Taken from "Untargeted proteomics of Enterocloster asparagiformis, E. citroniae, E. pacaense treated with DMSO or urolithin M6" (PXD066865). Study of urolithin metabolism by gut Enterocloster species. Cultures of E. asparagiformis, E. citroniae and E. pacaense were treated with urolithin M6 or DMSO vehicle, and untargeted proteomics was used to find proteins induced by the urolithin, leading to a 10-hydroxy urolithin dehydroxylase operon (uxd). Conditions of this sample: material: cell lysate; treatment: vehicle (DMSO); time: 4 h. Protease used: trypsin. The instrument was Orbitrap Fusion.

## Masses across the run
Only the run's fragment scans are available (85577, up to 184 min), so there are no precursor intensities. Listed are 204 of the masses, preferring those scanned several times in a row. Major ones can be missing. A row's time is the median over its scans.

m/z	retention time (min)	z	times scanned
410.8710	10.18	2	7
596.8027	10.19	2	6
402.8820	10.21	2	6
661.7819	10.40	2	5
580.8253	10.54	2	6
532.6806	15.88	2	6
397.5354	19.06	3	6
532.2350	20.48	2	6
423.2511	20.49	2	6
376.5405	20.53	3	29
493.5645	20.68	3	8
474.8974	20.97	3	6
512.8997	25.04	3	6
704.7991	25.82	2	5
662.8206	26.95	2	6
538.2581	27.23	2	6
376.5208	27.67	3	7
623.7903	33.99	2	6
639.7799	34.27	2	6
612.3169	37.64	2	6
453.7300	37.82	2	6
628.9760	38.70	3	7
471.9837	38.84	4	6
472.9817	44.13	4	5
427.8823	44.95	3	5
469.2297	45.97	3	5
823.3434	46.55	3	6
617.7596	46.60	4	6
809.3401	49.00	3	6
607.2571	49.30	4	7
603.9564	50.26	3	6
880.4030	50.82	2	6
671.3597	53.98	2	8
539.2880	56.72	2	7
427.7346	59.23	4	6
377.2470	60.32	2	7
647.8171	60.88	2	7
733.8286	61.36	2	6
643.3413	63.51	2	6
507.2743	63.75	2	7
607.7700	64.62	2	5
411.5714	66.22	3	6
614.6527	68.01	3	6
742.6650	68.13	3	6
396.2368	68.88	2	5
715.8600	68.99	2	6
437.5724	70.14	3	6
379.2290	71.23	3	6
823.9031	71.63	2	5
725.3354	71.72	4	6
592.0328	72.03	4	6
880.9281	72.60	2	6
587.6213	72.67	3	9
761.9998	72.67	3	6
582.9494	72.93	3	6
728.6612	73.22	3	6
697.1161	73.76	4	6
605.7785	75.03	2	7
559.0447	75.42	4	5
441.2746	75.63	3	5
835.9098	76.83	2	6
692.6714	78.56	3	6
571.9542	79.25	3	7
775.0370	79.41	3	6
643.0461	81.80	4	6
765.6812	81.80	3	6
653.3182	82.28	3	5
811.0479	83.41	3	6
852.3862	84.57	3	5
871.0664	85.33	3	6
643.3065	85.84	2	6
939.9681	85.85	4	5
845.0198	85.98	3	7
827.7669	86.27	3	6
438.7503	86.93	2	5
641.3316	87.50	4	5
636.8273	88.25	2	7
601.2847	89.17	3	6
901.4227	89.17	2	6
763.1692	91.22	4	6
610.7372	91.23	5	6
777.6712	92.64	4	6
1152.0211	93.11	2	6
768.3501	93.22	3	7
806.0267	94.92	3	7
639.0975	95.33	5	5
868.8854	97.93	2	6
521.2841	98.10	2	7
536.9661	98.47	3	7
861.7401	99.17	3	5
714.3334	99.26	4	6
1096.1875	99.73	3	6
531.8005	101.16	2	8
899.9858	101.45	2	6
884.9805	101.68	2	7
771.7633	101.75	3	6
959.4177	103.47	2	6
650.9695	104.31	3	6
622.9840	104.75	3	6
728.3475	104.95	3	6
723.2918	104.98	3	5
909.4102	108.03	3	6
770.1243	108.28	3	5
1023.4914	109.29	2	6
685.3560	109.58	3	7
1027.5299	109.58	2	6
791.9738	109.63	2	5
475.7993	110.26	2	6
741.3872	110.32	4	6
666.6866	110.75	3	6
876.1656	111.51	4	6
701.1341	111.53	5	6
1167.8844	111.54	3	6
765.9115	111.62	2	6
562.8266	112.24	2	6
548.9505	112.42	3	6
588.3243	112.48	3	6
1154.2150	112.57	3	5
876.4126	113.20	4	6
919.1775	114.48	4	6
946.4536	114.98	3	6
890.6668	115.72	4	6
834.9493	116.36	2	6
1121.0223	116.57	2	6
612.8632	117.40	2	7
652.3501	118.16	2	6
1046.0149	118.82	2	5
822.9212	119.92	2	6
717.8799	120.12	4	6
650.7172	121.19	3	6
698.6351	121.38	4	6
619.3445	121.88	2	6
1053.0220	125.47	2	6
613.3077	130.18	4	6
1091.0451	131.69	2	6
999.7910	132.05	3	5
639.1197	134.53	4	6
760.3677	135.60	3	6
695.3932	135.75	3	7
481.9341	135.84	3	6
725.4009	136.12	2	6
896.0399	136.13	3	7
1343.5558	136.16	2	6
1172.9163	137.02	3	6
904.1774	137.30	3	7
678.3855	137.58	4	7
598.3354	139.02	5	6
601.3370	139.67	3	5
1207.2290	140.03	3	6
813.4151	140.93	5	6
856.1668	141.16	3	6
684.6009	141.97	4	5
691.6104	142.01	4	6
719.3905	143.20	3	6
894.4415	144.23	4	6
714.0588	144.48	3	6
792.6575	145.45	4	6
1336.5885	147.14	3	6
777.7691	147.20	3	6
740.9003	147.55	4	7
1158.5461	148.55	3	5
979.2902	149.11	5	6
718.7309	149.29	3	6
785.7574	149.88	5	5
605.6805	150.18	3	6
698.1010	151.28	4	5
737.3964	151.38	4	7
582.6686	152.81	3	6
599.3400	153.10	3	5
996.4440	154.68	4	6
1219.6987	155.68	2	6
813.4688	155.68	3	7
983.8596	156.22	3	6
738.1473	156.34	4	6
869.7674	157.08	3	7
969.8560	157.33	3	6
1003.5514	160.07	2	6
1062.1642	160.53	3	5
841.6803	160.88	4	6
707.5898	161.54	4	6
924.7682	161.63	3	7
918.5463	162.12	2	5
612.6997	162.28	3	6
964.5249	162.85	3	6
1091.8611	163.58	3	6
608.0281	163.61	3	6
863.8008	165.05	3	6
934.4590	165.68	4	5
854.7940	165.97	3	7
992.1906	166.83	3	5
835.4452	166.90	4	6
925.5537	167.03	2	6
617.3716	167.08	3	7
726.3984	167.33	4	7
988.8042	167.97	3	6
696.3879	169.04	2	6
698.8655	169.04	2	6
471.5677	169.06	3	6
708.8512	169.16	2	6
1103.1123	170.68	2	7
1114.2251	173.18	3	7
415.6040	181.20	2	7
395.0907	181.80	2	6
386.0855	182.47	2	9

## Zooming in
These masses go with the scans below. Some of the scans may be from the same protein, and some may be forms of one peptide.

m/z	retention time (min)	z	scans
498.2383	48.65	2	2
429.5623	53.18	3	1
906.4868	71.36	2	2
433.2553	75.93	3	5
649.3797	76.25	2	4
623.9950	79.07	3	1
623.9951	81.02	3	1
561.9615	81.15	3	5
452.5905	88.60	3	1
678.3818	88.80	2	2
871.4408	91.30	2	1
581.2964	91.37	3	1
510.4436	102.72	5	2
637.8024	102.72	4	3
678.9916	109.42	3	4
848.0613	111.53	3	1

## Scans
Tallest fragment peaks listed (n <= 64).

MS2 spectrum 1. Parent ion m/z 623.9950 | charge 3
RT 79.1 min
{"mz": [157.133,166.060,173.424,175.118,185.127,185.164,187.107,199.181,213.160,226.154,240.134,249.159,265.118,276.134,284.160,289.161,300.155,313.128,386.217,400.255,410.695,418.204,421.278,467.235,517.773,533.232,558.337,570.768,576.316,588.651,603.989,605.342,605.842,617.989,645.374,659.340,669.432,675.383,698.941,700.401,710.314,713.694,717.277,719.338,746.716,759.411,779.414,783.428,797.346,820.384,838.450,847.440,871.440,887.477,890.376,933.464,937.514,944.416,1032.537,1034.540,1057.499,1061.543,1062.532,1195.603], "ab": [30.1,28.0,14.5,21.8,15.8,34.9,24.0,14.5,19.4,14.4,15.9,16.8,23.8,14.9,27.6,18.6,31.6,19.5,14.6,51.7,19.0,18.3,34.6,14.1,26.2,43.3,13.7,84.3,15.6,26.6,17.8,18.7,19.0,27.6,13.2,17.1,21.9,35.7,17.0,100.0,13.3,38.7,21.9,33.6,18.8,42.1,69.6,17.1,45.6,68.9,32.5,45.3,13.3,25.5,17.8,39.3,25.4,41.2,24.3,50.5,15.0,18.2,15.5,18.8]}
Putative peptide: KFTAQVYVLTK(+58.01)DEGGR
ID confidence: 0.75
Lower-ranked matches: other (0.25)
Fragment matches: 175.118 is y1, 289.161 is y3, 410.695 is y7++, 418.204 is y4, 467.235 is y8++, 533.232 is y5, 576.316 is b5, 617.989 is precursor-H2O+++, 675.383 is b6, 719.338 is y6, 820.384 is y7, 838.450 is b7, 871.440 is y15++, 933.464 is y8, 937.514 is b8, 1032.537 is y9, 1195.603 is y10

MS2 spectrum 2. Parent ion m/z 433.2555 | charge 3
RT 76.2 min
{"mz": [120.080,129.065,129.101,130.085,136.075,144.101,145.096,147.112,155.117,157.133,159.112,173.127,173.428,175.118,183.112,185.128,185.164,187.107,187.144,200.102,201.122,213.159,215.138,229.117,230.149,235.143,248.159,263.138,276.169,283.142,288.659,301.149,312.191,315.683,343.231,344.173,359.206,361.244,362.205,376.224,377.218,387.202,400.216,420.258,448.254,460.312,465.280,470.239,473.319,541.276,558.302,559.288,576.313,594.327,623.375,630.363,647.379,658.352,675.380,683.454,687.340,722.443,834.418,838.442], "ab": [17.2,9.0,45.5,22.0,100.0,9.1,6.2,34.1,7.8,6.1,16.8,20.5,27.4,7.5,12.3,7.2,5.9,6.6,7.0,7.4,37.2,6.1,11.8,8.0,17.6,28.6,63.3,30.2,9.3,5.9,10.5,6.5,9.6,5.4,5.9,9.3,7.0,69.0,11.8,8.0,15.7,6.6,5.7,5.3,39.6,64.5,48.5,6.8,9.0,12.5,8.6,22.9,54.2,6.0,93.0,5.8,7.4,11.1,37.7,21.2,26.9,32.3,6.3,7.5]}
Putative peptide: KFTAQVYVLTK
ID confidence: 0.99
Fragment matches: 120.080 is immonium F, 129.101 is y1-H2O, 130.085 is y1-NH3, 136.075 is immonium Y, 147.112 is y1, 185.164 is int VL-CO, 187.144 is int LT-CO, 200.102 is int AQ, 213.159 is int VL, 215.138 is int LT, 230.149 is y2-H2O, 235.143 is int VY-CO, 248.159 is y2, 263.138 is int VY, 276.169 is b2, 288.659 is b5++, 301.149 is int TAQ, 312.191 is y5++, 343.231 is y3-H2O, 359.206 is b3-H2O, 361.244 is y3, 362.205 is int VYV, 376.224 is int YVL, 377.218 is b3, 400.216 is int TAQV, 420.258 is a4, 448.254 is b4, 460.312 is y4, 558.302 is b5-H2O, 559.288 is b5-NH3, 576.313 is b5, 623.375 is y5, 658.352 is b6-NH3, 675.380 is b6, 722.443 is y6, 838.442 is b7

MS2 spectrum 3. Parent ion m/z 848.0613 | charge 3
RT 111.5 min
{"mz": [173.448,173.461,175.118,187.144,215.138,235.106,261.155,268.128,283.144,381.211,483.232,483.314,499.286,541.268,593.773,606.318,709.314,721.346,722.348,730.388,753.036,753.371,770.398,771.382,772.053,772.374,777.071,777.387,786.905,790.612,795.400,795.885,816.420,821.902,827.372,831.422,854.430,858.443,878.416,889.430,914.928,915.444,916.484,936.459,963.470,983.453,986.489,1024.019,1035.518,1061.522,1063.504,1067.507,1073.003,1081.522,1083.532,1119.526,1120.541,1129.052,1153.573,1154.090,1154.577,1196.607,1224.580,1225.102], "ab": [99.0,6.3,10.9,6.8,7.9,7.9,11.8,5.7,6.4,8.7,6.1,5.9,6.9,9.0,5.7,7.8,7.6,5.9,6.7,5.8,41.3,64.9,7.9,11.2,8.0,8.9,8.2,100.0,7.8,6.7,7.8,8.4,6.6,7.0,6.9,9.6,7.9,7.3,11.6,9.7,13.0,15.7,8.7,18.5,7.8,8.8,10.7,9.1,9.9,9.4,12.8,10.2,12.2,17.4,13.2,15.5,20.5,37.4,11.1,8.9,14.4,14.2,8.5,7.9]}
Putative peptide: unassigned

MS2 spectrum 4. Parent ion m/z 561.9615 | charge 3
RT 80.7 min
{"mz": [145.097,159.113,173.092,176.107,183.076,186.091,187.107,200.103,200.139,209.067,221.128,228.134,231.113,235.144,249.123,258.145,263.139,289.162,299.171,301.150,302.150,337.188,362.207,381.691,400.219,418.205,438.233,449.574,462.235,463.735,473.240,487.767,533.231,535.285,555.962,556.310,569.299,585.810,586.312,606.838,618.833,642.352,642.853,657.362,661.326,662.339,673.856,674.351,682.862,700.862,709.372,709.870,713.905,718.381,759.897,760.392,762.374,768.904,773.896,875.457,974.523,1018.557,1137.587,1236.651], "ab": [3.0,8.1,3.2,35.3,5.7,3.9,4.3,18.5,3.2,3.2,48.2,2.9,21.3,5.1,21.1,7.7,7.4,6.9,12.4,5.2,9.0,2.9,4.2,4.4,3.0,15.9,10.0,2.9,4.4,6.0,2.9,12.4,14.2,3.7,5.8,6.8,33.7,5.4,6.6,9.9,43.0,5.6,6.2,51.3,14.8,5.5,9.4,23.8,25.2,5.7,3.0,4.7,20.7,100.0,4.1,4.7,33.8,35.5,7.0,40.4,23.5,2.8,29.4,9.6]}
Putative peptide: FTAQVYVLTKDEGGR
ID confidence: 0.99
Fragment matches: 145.097 is int TA-CO, 173.092 is int TA, 200.103 is int AQ, 200.139 is int QV-CO, 221.128 is a2, 228.134 is int QV, 231.113 is b2-H2O, 235.144 is int VY-CO, 249.123 is b2, 263.139 is int VY, 289.162 is y3, 299.171 is int AQV, 301.150 is int TAQ, 302.150 is b3-H2O, 362.207 is int VYV, 381.691 is y7++, 400.219 is int TAQV, 418.205 is y4, 438.233 is y8++, 462.235 is int AQVY, 487.767 is y9++, 533.231 is y5, 555.962 is precursor-H2O+++, 569.299 is y10++, 618.833 is y11++, 661.326 is y6, 673.856 is y12-H2O++, 674.351 is y12-NH3++, 682.862 is y12++, 709.372 is y13-H2O++, 709.870 is y13-NH3++, 718.381 is y13++, 759.897 is y14-H2O++, 760.392 is y14-NH3++, 762.374 is y7, 768.904 is y14++, 875.457 is y8, 974.523 is y9, 1137.587 is y10, 1236.651 is y11

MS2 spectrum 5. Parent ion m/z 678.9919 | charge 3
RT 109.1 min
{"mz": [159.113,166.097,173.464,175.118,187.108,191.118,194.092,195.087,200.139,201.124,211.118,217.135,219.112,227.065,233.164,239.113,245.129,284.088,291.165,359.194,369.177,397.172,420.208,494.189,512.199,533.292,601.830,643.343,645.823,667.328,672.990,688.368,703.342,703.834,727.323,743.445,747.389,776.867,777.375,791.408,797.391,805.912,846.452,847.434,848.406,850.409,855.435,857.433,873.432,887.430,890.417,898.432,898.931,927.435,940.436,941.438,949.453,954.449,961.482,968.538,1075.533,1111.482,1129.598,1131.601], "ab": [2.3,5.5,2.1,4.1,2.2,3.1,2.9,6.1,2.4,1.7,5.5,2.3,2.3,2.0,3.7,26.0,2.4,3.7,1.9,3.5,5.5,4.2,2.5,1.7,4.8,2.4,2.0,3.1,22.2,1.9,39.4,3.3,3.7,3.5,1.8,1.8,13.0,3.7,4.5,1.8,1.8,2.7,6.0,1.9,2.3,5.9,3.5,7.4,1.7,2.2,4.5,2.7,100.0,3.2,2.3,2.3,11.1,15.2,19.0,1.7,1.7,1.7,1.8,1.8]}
Putative peptide: HTPFFN(+0.98)NYRPQFYFR
ID confidence: 0.90
Fragment matches: 175.118 is y1, 211.118 is a2, 217.135 is int PF-CO, 239.113 is b2, 245.129 is int PF, 645.823 is y9++, 672.990 is precursor-H2O+++, 703.342 is y10++, 727.323 is b6-H2O, 776.867 is y11++, 777.375 is y11++ iso1, 850.409 is y12++, 857.433 is y6, 890.417 is y13-NH3++, 898.931 is y13++, 940.436 is y14-H2O++, 949.453 is y14++

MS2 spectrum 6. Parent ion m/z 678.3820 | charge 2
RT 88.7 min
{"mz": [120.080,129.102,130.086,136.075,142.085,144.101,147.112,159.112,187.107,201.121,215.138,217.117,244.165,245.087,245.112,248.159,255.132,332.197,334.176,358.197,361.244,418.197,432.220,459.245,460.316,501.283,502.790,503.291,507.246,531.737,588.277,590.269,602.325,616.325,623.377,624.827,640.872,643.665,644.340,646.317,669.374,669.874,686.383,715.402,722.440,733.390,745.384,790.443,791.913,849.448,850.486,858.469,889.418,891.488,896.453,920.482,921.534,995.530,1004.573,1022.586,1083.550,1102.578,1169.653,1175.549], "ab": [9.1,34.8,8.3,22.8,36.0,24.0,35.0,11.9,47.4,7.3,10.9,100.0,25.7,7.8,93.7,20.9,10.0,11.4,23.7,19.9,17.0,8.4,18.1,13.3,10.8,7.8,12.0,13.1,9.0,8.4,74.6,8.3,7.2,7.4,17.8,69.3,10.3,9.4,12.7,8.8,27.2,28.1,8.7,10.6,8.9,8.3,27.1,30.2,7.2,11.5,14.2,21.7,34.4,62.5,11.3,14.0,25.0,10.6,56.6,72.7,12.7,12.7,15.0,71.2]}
Against scan 2, this peptide measures about 58.00 Da heavier. Shared peaks include scan 2's y1, y2, y3, y4, y5 and y6. Shifted by that mass: that scan's b2 to 334.176, b6 to 733.390, b7 to 896.453.
Putative peptide: K(+58.01)FTAQVYVLTK
ID confidence: 0.75
Lower-ranked matches: other (0.25)
Fragment matches: 120.080 is immonium F, 129.102 is y1-H2O, 130.086 is y1-NH3, 136.075 is immonium Y, 147.112 is y1, 159.112 is a1, 248.159 is y2, 334.176 is b2, 358.197 is b6-H2O++, 361.244 is y3, 418.197 is b3-NH3, 460.316 is y4, 502.790 is y9-H2O++, 503.291 is y9-NH3++, 623.377 is y5, 669.374 is precursor-H2O++, 669.874 is precursor-NH3++, 722.440 is y6, 733.390 is b6, 896.453 is b7, 921.534 is y8, 995.530 is b8, 1004.573 is y9-H2O, 1022.586 is y9, 1169.653 is y10

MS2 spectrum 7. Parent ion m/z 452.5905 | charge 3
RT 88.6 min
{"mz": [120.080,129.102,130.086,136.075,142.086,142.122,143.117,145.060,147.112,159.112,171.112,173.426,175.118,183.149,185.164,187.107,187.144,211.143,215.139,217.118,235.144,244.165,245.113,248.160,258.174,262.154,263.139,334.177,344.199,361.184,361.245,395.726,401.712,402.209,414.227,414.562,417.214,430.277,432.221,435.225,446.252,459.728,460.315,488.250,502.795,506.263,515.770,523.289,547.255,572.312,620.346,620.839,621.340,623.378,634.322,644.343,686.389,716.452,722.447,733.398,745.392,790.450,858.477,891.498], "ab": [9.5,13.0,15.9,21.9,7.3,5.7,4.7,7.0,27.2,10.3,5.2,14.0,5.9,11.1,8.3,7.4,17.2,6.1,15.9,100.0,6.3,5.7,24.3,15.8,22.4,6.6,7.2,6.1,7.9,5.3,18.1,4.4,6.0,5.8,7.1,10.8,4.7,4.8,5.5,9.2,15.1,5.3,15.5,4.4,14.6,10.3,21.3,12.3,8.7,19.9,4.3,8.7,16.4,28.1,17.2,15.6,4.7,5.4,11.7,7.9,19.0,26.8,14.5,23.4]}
Against scan 2, this peptide measures about 58.01 Da heavier. Recurring here: scan 2's y1, y2, y3, y4, y5 and y6. Moved by the same mass: that scan's b2 to 334.177, b3 to 435.225, b4 to 506.263, b5 to 634.322.
Putative peptide: K(+58.01)FTAQVYVLTK
ID confidence: 0.75
Lower-ranked matches: other (0.25)
Fragment matches: 120.080 is immonium F, 129.102 is y1-H2O, 130.086 is y1-NH3, 136.075 is immonium Y, 147.112 is y1, 159.112 is a1, 248.160 is y2, 334.177 is b2, 361.245 is y3, 417.214 is b3-H2O, 435.225 is b3, 460.315 is y4, 488.250 is b4-H2O, 502.795 is y9-H2O++, 506.263 is b4, 623.378 is y5, 634.322 is b5, 722.447 is y6

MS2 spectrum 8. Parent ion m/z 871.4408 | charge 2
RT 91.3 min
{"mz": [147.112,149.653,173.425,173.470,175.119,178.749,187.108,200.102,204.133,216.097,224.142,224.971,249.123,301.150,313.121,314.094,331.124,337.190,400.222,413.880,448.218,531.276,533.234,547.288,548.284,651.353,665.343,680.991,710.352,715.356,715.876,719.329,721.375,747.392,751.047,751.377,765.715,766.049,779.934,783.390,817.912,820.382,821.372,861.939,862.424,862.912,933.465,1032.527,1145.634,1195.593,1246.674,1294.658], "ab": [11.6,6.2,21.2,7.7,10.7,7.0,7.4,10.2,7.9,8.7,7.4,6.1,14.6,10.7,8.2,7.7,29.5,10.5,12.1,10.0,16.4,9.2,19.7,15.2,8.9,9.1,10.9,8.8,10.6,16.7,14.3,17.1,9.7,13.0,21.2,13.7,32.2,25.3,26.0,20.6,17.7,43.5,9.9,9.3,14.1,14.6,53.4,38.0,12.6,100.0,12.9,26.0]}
Against scan 4, the neutral mass is about 58.00 Da heavier. Recurring here: that scan's b2 and y5. Moved by the same mass: scan 4's y6 to 719.329, y7 to 820.382, y8 to 933.465, y9 to 1032.527, y10 to 1195.593.
Putative peptide: FTAQVYVLTK(+58.01)DEGGR
ID confidence: 0.75
Lower-ranked matches: other (0.25)
Fragment matches: 175.119 is y1, 200.102 is int AQ, 249.123 is b2, 301.150 is int TAQ, 400.222 is int TAQV, 448.218 is b4, 533.234 is y5, 547.288 is b5, 710.352 is b6, 719.329 is y6, 747.392 is y13++, 820.382 is y7, 862.424 is precursor-H2O++, 933.465 is y8, 1032.527 is y9, 1195.593 is y10, 1294.658 is y11

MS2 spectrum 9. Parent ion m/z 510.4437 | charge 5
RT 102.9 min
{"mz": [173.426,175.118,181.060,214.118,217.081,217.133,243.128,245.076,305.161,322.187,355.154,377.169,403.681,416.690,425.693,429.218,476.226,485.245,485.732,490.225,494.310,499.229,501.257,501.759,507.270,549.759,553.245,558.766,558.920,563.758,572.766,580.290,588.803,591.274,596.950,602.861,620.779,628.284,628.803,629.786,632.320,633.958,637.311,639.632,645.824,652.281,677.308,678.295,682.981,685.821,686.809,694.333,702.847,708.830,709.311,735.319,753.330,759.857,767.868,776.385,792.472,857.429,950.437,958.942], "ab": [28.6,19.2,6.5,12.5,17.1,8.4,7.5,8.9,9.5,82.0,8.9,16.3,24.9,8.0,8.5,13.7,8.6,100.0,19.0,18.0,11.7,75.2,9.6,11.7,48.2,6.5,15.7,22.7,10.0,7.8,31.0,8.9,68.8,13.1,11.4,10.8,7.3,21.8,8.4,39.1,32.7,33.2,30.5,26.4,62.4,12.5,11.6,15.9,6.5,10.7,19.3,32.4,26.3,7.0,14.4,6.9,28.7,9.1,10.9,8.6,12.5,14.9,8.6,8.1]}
Compared with scan 5, the neutral mass is about 513.23 Da heavier. The peaks in common include that scan's y1, y6 and y9++.
Putative peptide: DEGGRHTPFFNNYRPQFYFR
ID confidence: 0.99
Fragment matches: 175.118 is y1, 217.081 is a2, 243.128 is y3++, 245.076 is b2, 305.161 is y2-NH3, 322.187 is y2, 377.169 is b7++, 416.690 is b8-H2O++, 425.693 is b8++, 429.218 is y6++, 485.245 is y3, 490.225 is b9-H2O++, 499.229 is b9++, 507.270 is y7++, 563.758 is b10-H2O++, 572.766 is b10++, 580.290 is y8-NH3++, 588.803 is y8++, 596.950 is b15+++, 620.779 is b11-H2O++, 629.786 is b11++, 632.320 is y4, 637.311 is y9-NH3++, 639.632 is b16+++, 645.824 is y9++, 652.281 is b6, 678.295 is b12-NH3++, 686.809 is b12++, 694.333 is y10-NH3++, 702.847 is y10++, 735.319 is b7-H2O, 753.330 is b7, 767.868 is y11-NH3++, 776.385 is y11++, 857.429 is y6, 950.437 is b16-NH3++, 958.942 is b16++

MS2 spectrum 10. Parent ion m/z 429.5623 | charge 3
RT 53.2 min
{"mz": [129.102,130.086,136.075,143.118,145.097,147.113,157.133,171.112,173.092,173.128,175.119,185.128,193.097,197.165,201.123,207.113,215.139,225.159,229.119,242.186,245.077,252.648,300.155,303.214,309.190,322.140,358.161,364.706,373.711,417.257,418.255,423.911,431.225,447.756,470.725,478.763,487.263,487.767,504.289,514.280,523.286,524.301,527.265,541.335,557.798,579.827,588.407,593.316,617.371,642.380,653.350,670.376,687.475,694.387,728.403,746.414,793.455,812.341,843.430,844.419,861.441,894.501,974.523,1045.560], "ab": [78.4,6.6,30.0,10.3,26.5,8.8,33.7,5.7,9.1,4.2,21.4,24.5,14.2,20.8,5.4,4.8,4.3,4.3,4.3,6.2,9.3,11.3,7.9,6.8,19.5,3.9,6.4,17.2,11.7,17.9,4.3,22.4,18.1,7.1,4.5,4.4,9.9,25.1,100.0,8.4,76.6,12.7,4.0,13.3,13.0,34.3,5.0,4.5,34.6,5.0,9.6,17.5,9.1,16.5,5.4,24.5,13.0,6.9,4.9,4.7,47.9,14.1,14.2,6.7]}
Putative peptide: TAGYTVYRVEK
ID confidence: 0.90
Fragment matches: 129.102 is y1-H2O, 130.086 is y1-NH3, 136.075 is immonium Y, 145.097 is a2, 147.113 is y1, 173.092 is b2, 447.756 is y7++, 557.798 is y9++, 593.316 is y10++, 694.387 is y5, 793.455 is y6, 894.501 is y7
Probable co-eluting peptide: KIALDELSNKR, 3+, precursor 429.59. Ions: 175.119 is y1, 242.186 is b2, 303.214 is y2, 417.257 is y3, 504.289 is y4, 541.335 is b5, 617.371 is y5, 670.376 is b6, 746.414 is y6, 861.441 is y7, 974.523 is y8, 1045.560 is y9

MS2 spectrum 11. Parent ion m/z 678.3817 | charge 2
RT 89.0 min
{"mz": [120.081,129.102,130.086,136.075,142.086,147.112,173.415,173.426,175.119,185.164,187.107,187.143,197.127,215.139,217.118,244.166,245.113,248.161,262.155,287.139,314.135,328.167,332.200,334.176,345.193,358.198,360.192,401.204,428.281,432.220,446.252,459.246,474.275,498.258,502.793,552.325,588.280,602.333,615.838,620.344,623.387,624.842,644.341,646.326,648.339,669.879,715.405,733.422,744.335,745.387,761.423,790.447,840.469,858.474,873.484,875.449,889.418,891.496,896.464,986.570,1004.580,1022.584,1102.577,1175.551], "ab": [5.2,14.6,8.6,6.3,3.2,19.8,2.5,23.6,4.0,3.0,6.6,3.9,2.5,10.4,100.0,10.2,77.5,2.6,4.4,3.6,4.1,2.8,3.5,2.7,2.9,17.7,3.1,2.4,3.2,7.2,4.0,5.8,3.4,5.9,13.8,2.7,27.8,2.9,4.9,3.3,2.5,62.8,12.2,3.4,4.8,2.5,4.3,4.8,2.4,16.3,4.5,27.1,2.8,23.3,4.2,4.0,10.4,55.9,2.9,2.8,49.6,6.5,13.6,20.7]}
Putative peptide: K(+58.01)FTAQVYVLTK
ID confidence: 0.40
Lower-ranked matches: other (0.60)
Fragment matches: 120.081 is immonium F, 129.102 is y1-H2O, 130.086 is y1-NH3, 136.075 is immonium Y, 147.112 is y1, 248.161 is y2, 334.176 is b2, 358.198 is b6-H2O++, 498.258 is b8++, 502.793 is y9-H2O++, 623.387 is y5, 669.879 is precursor-NH3++, 896.464 is b7, 1004.580 is y9-H2O, 1022.584 is y9

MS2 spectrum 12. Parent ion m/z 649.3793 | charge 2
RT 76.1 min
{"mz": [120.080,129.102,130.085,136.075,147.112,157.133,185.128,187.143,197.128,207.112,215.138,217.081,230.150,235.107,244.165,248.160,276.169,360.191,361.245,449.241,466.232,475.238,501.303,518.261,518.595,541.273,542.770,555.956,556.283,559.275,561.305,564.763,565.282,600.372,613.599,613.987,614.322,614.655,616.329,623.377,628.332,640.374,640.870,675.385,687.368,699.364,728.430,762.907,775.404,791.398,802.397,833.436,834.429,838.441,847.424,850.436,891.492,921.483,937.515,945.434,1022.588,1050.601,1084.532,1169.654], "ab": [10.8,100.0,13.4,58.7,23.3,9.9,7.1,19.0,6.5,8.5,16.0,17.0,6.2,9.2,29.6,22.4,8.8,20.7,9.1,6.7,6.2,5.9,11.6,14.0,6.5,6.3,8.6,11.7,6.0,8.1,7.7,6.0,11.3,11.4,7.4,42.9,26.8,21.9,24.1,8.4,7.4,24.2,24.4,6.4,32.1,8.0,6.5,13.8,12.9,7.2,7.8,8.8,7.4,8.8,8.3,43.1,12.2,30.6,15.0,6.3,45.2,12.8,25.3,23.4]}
The same neutral mass as scan 2, at another charge and at about the same time. Shared peaks include scan 2's b2, b6, b7, y1, y2, y3 and y5.
Putative peptide: KFTAQVYVLTK
ID confidence: 0.99
Fragment matches: 120.080 is immonium F, 129.102 is y1-H2O, 130.085 is y1-NH3, 136.075 is immonium Y, 147.112 is y1, 230.150 is y2-H2O, 248.160 is y2, 276.169 is b2, 360.191 is b3-NH3, 361.245 is y3, 623.377 is y5, 640.374 is precursor-H2O++, 640.870 is precursor-NH3++, 675.385 is b6, 838.441 is b7, 937.515 is b8, 1022.588 is y9, 1050.601 is b9, 1169.654 is y10

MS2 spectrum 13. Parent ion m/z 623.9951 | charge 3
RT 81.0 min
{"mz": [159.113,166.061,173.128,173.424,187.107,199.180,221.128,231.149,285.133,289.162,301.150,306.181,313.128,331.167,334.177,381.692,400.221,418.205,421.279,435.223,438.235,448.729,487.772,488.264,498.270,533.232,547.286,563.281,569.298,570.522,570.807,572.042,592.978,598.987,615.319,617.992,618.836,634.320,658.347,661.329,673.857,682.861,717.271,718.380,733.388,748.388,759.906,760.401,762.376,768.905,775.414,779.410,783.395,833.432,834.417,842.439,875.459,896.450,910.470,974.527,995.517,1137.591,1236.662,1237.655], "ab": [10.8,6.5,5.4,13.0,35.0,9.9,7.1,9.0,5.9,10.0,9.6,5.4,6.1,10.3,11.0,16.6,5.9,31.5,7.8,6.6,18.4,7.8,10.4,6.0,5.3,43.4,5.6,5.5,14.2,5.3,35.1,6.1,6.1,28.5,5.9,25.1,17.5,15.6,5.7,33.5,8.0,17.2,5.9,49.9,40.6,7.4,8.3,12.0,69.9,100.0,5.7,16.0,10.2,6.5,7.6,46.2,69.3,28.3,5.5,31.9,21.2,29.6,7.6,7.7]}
Against scan 4, this peptide measures about 186.10 Da heavier. Shared peaks include that scan's y9++, y10, y10++, y11, y11++, y12++, y13++ and y14++. Shifted by that mass: scan 4's b2 to 435.223 (b3 here).
Putative peptide: K(+58.01)FTAQVYVLTKDEGGR
ID confidence: 0.75
Lower-ranked matches: other (0.25)
Fragment matches: 159.113 is a1, 289.162 is y3, 301.150 is int TAQ, 306.181 is a2, 331.167 is y6++, 334.177 is b2, 381.692 is y7++, 400.221 is int TAQV, 418.205 is y4, 435.223 is b3, 438.235 is y8++, 448.729 is b7++, 487.772 is y9++, 498.270 is b8++, 533.232 is y5, 569.298 is y10++, 617.992 is precursor-H2O+++, 618.836 is y11++, 634.320 is b5, 661.329 is y6, 673.857 is y12-H2O++, 682.861 is y12++, 718.380 is y13++, 733.388 is b6, 759.906 is y14-H2O++, 760.401 is y14-NH3++, 762.376 is y7, 768.905 is y14++, 833.432 is y15-H2O++, 842.439 is y15++, 875.459 is y8, 896.450 is b7, 974.527 is y9, 995.517 is b8, 1137.591 is y10, 1236.662 is y11, 1237.655 is y11 iso1

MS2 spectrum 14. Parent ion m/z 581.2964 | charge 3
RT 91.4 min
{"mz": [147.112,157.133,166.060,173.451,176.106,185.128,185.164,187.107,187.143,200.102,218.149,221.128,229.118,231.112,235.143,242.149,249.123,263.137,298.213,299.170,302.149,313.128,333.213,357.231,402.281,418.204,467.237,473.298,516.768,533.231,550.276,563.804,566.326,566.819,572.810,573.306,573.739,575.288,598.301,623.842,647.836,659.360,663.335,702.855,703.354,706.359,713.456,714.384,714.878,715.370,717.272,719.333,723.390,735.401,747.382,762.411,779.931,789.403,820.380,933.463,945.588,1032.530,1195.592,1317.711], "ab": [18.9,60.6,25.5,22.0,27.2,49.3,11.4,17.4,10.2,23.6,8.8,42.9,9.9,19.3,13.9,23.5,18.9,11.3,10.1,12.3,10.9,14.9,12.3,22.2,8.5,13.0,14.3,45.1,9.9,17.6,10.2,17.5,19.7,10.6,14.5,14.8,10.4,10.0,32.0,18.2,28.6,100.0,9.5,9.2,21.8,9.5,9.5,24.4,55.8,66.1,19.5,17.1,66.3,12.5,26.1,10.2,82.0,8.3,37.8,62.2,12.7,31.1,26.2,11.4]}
Against scan 4, the neutral mass is about 58.00 Da heavier. Recurring here: that scan's b2, y4 and y5. Moved by the same mass, divided by the ion's charge: that scan's y6 to 719.333, y7 to 820.380, y8 to 933.463, y8++ to 467.237, y9 to 1032.530.
Putative peptide: FTAQVYVLTK(+58.01)DEGGR
ID confidence: 0.75
Lower-ranked matches: other (0.25)
Fragment matches: 221.128 is a2, 231.112 is b2-H2O, 249.123 is b2, 299.170 is int AQV, 302.149 is b3-H2O, 418.204 is y4, 467.237 is y8++, 516.768 is y9++, 533.231 is y5, 575.288 is precursor-H2O+++, 598.301 is y10++, 647.836 is y11++, 702.855 is y12-H2O++, 703.354 is y12-NH3++, 719.333 is y6, 747.382 is y13++, 820.380 is y7, 933.463 is y8, 1032.530 is y9, 1195.592 is y10

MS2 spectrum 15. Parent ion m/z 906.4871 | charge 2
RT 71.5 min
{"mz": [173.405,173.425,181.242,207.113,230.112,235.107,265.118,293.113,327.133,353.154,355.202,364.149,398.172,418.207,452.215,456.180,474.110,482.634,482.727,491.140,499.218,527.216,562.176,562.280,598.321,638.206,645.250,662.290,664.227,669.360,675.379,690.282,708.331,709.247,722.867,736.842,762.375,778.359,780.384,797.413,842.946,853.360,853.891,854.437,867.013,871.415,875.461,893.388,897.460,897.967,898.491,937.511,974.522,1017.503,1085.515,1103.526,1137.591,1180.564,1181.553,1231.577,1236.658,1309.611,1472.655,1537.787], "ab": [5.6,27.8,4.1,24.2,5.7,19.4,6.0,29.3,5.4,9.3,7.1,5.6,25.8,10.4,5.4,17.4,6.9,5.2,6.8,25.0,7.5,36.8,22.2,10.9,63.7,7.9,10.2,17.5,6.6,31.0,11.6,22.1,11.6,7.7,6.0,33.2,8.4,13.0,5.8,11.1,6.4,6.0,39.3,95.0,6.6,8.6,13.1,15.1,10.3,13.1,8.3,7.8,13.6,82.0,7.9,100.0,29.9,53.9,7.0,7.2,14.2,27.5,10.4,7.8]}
Relative to scan 4, this peptide measures about 128.10 Da heavier. The peaks in common include scan 4's y4, y7, y8, y9, y10 and y11.
Putative peptide: KFTAQVYVLTKDEGGR
ID confidence: 0.90
Fragment matches: 418.207 is y4, 675.379 is b6, 762.375 is y7, 875.461 is y8, 897.967 is precursor-NH3++, 937.511 is b8, 974.522 is y9, 1137.591 is y10, 1236.658 is y11

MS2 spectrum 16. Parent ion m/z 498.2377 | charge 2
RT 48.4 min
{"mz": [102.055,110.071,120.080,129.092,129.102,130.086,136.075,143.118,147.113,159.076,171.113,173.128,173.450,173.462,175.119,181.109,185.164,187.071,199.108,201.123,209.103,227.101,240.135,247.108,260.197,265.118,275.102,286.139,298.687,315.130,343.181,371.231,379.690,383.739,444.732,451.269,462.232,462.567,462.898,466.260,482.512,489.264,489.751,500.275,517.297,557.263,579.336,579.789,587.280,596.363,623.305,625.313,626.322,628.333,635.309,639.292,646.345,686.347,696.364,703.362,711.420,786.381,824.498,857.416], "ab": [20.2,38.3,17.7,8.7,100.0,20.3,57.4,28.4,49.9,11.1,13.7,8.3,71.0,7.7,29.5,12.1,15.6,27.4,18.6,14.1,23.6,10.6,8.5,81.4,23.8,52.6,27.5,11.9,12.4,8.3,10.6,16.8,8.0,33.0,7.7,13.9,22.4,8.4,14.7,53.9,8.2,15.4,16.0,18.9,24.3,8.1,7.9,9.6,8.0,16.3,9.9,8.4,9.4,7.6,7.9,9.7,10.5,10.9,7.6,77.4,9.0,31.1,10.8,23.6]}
Putative peptide: EYGEQELK
ID confidence: 0.90
Fragment matches: 102.055 is a1, 129.102 is y1-H2O, 130.086 is y1-NH3, 136.075 is immonium Y, 147.113 is y1, 260.197 is y2, 265.118 is a2, 275.102 is b2-H2O, 315.130 is int GEQ, 343.181 is y6-H2O++, 371.231 is y3-H2O, 500.275 is y4-NH3, 517.297 is y4, 628.333 is y5-H2O, 646.345 is y5, 686.347 is y6-NH3, 703.362 is y6

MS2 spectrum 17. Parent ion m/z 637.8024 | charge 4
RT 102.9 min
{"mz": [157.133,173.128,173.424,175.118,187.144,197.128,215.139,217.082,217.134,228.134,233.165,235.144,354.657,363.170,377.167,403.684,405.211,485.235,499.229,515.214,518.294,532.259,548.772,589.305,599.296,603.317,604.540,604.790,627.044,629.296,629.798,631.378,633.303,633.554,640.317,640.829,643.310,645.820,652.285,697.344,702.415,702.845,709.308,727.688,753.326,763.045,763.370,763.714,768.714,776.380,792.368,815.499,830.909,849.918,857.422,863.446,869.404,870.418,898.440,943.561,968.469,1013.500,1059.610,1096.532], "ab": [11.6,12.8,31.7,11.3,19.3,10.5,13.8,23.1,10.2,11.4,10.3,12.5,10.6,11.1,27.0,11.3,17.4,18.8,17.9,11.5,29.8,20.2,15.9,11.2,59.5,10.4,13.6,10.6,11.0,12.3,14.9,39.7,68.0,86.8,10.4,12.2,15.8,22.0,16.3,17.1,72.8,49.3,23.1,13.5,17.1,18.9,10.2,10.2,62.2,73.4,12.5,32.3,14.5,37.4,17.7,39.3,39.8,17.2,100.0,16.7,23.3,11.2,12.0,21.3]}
Same neutral mass as scan 9, in a different charge state and at about the same time. Shared peaks include scan 9's b7, b7++, b9++, y1, y6, y9++, y10++ and y11++.
Putative peptide: DEGGRHTPFFNNYRPQFYFR
ID confidence: 0.99
Fragment matches: 175.118 is y1, 217.082 is a2, 377.167 is b7++, 499.229 is b9++, 515.214 is b5, 599.296 is y13+++, 633.303 is precursor-H2O++++, 633.554 is precursor-NH3++++, 645.820 is y9++, 652.285 is b6, 702.845 is y10++, 753.326 is b7, 768.714 is y18+++, 776.380 is y11++, 849.918 is y12++, 857.422 is y6, 898.440 is y13++

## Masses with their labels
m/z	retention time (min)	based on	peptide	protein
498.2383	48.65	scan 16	EYGEQELK	Heavy metal-associated domain protein (C0D431)
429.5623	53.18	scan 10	TAGYTVYRVEK	Heavy metal-associated domain protein (C0D431)
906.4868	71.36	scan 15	KFTAQVYVLTKDEGGR	tuf
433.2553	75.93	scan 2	KFTAQVYVLTK	tuf
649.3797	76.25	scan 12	KFTAQVYVLTK	tuf
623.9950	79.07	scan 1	KFTAQVYVLTK(+58.01)DEGGR (uncertain)	tuf, if the peptide is right
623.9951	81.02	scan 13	K(+58.01)FTAQVYVLTKDEGGR (uncertain)	tuf, if the peptide is right
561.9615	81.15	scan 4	FTAQVYVLTKDEGGR	tuf
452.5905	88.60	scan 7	K(+58.01)FTAQVYVLTK (uncertain)	tuf, if the peptide is right
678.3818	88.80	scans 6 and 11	K(+58.01)FTAQVYVLTK (uncertain)	tuf, if the peptide is right
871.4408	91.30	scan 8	FTAQVYVLTK(+58.01)DEGGR (uncertain)	tuf, if the peptide is right
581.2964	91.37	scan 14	FTAQVYVLTK(+58.01)DEGGR (uncertain)	tuf, if the peptide is right
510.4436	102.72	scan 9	DEGGRHTPFFNNYRPQFYFR	tuf
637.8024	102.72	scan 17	DEGGRHTPFFNNYRPQFYFR	tuf
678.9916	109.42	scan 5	HTPFFN(+0.98)NYRPQFYFR	tuf
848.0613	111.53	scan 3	unknown	-

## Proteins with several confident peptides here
- Scans 2, 4, 5, 9, 12, 15 and 17: 5 peptides of Elongation factor Tu (tuf, A0A3E2VS70, Enterocloster citroniae). These scans cover residues 307-337 of its 397 residues. Scans 1, 6, 7, 8, 11, 13 and 14 may belong here too.
- Scans 10 and 16: 2 peptides of Heavy metal-associated domain protein (CLOSTASPAR_04024, C0D431, [Clostridium] asparagiforme). These scans cover residues 87-94 and 99-109 of its 111 residues.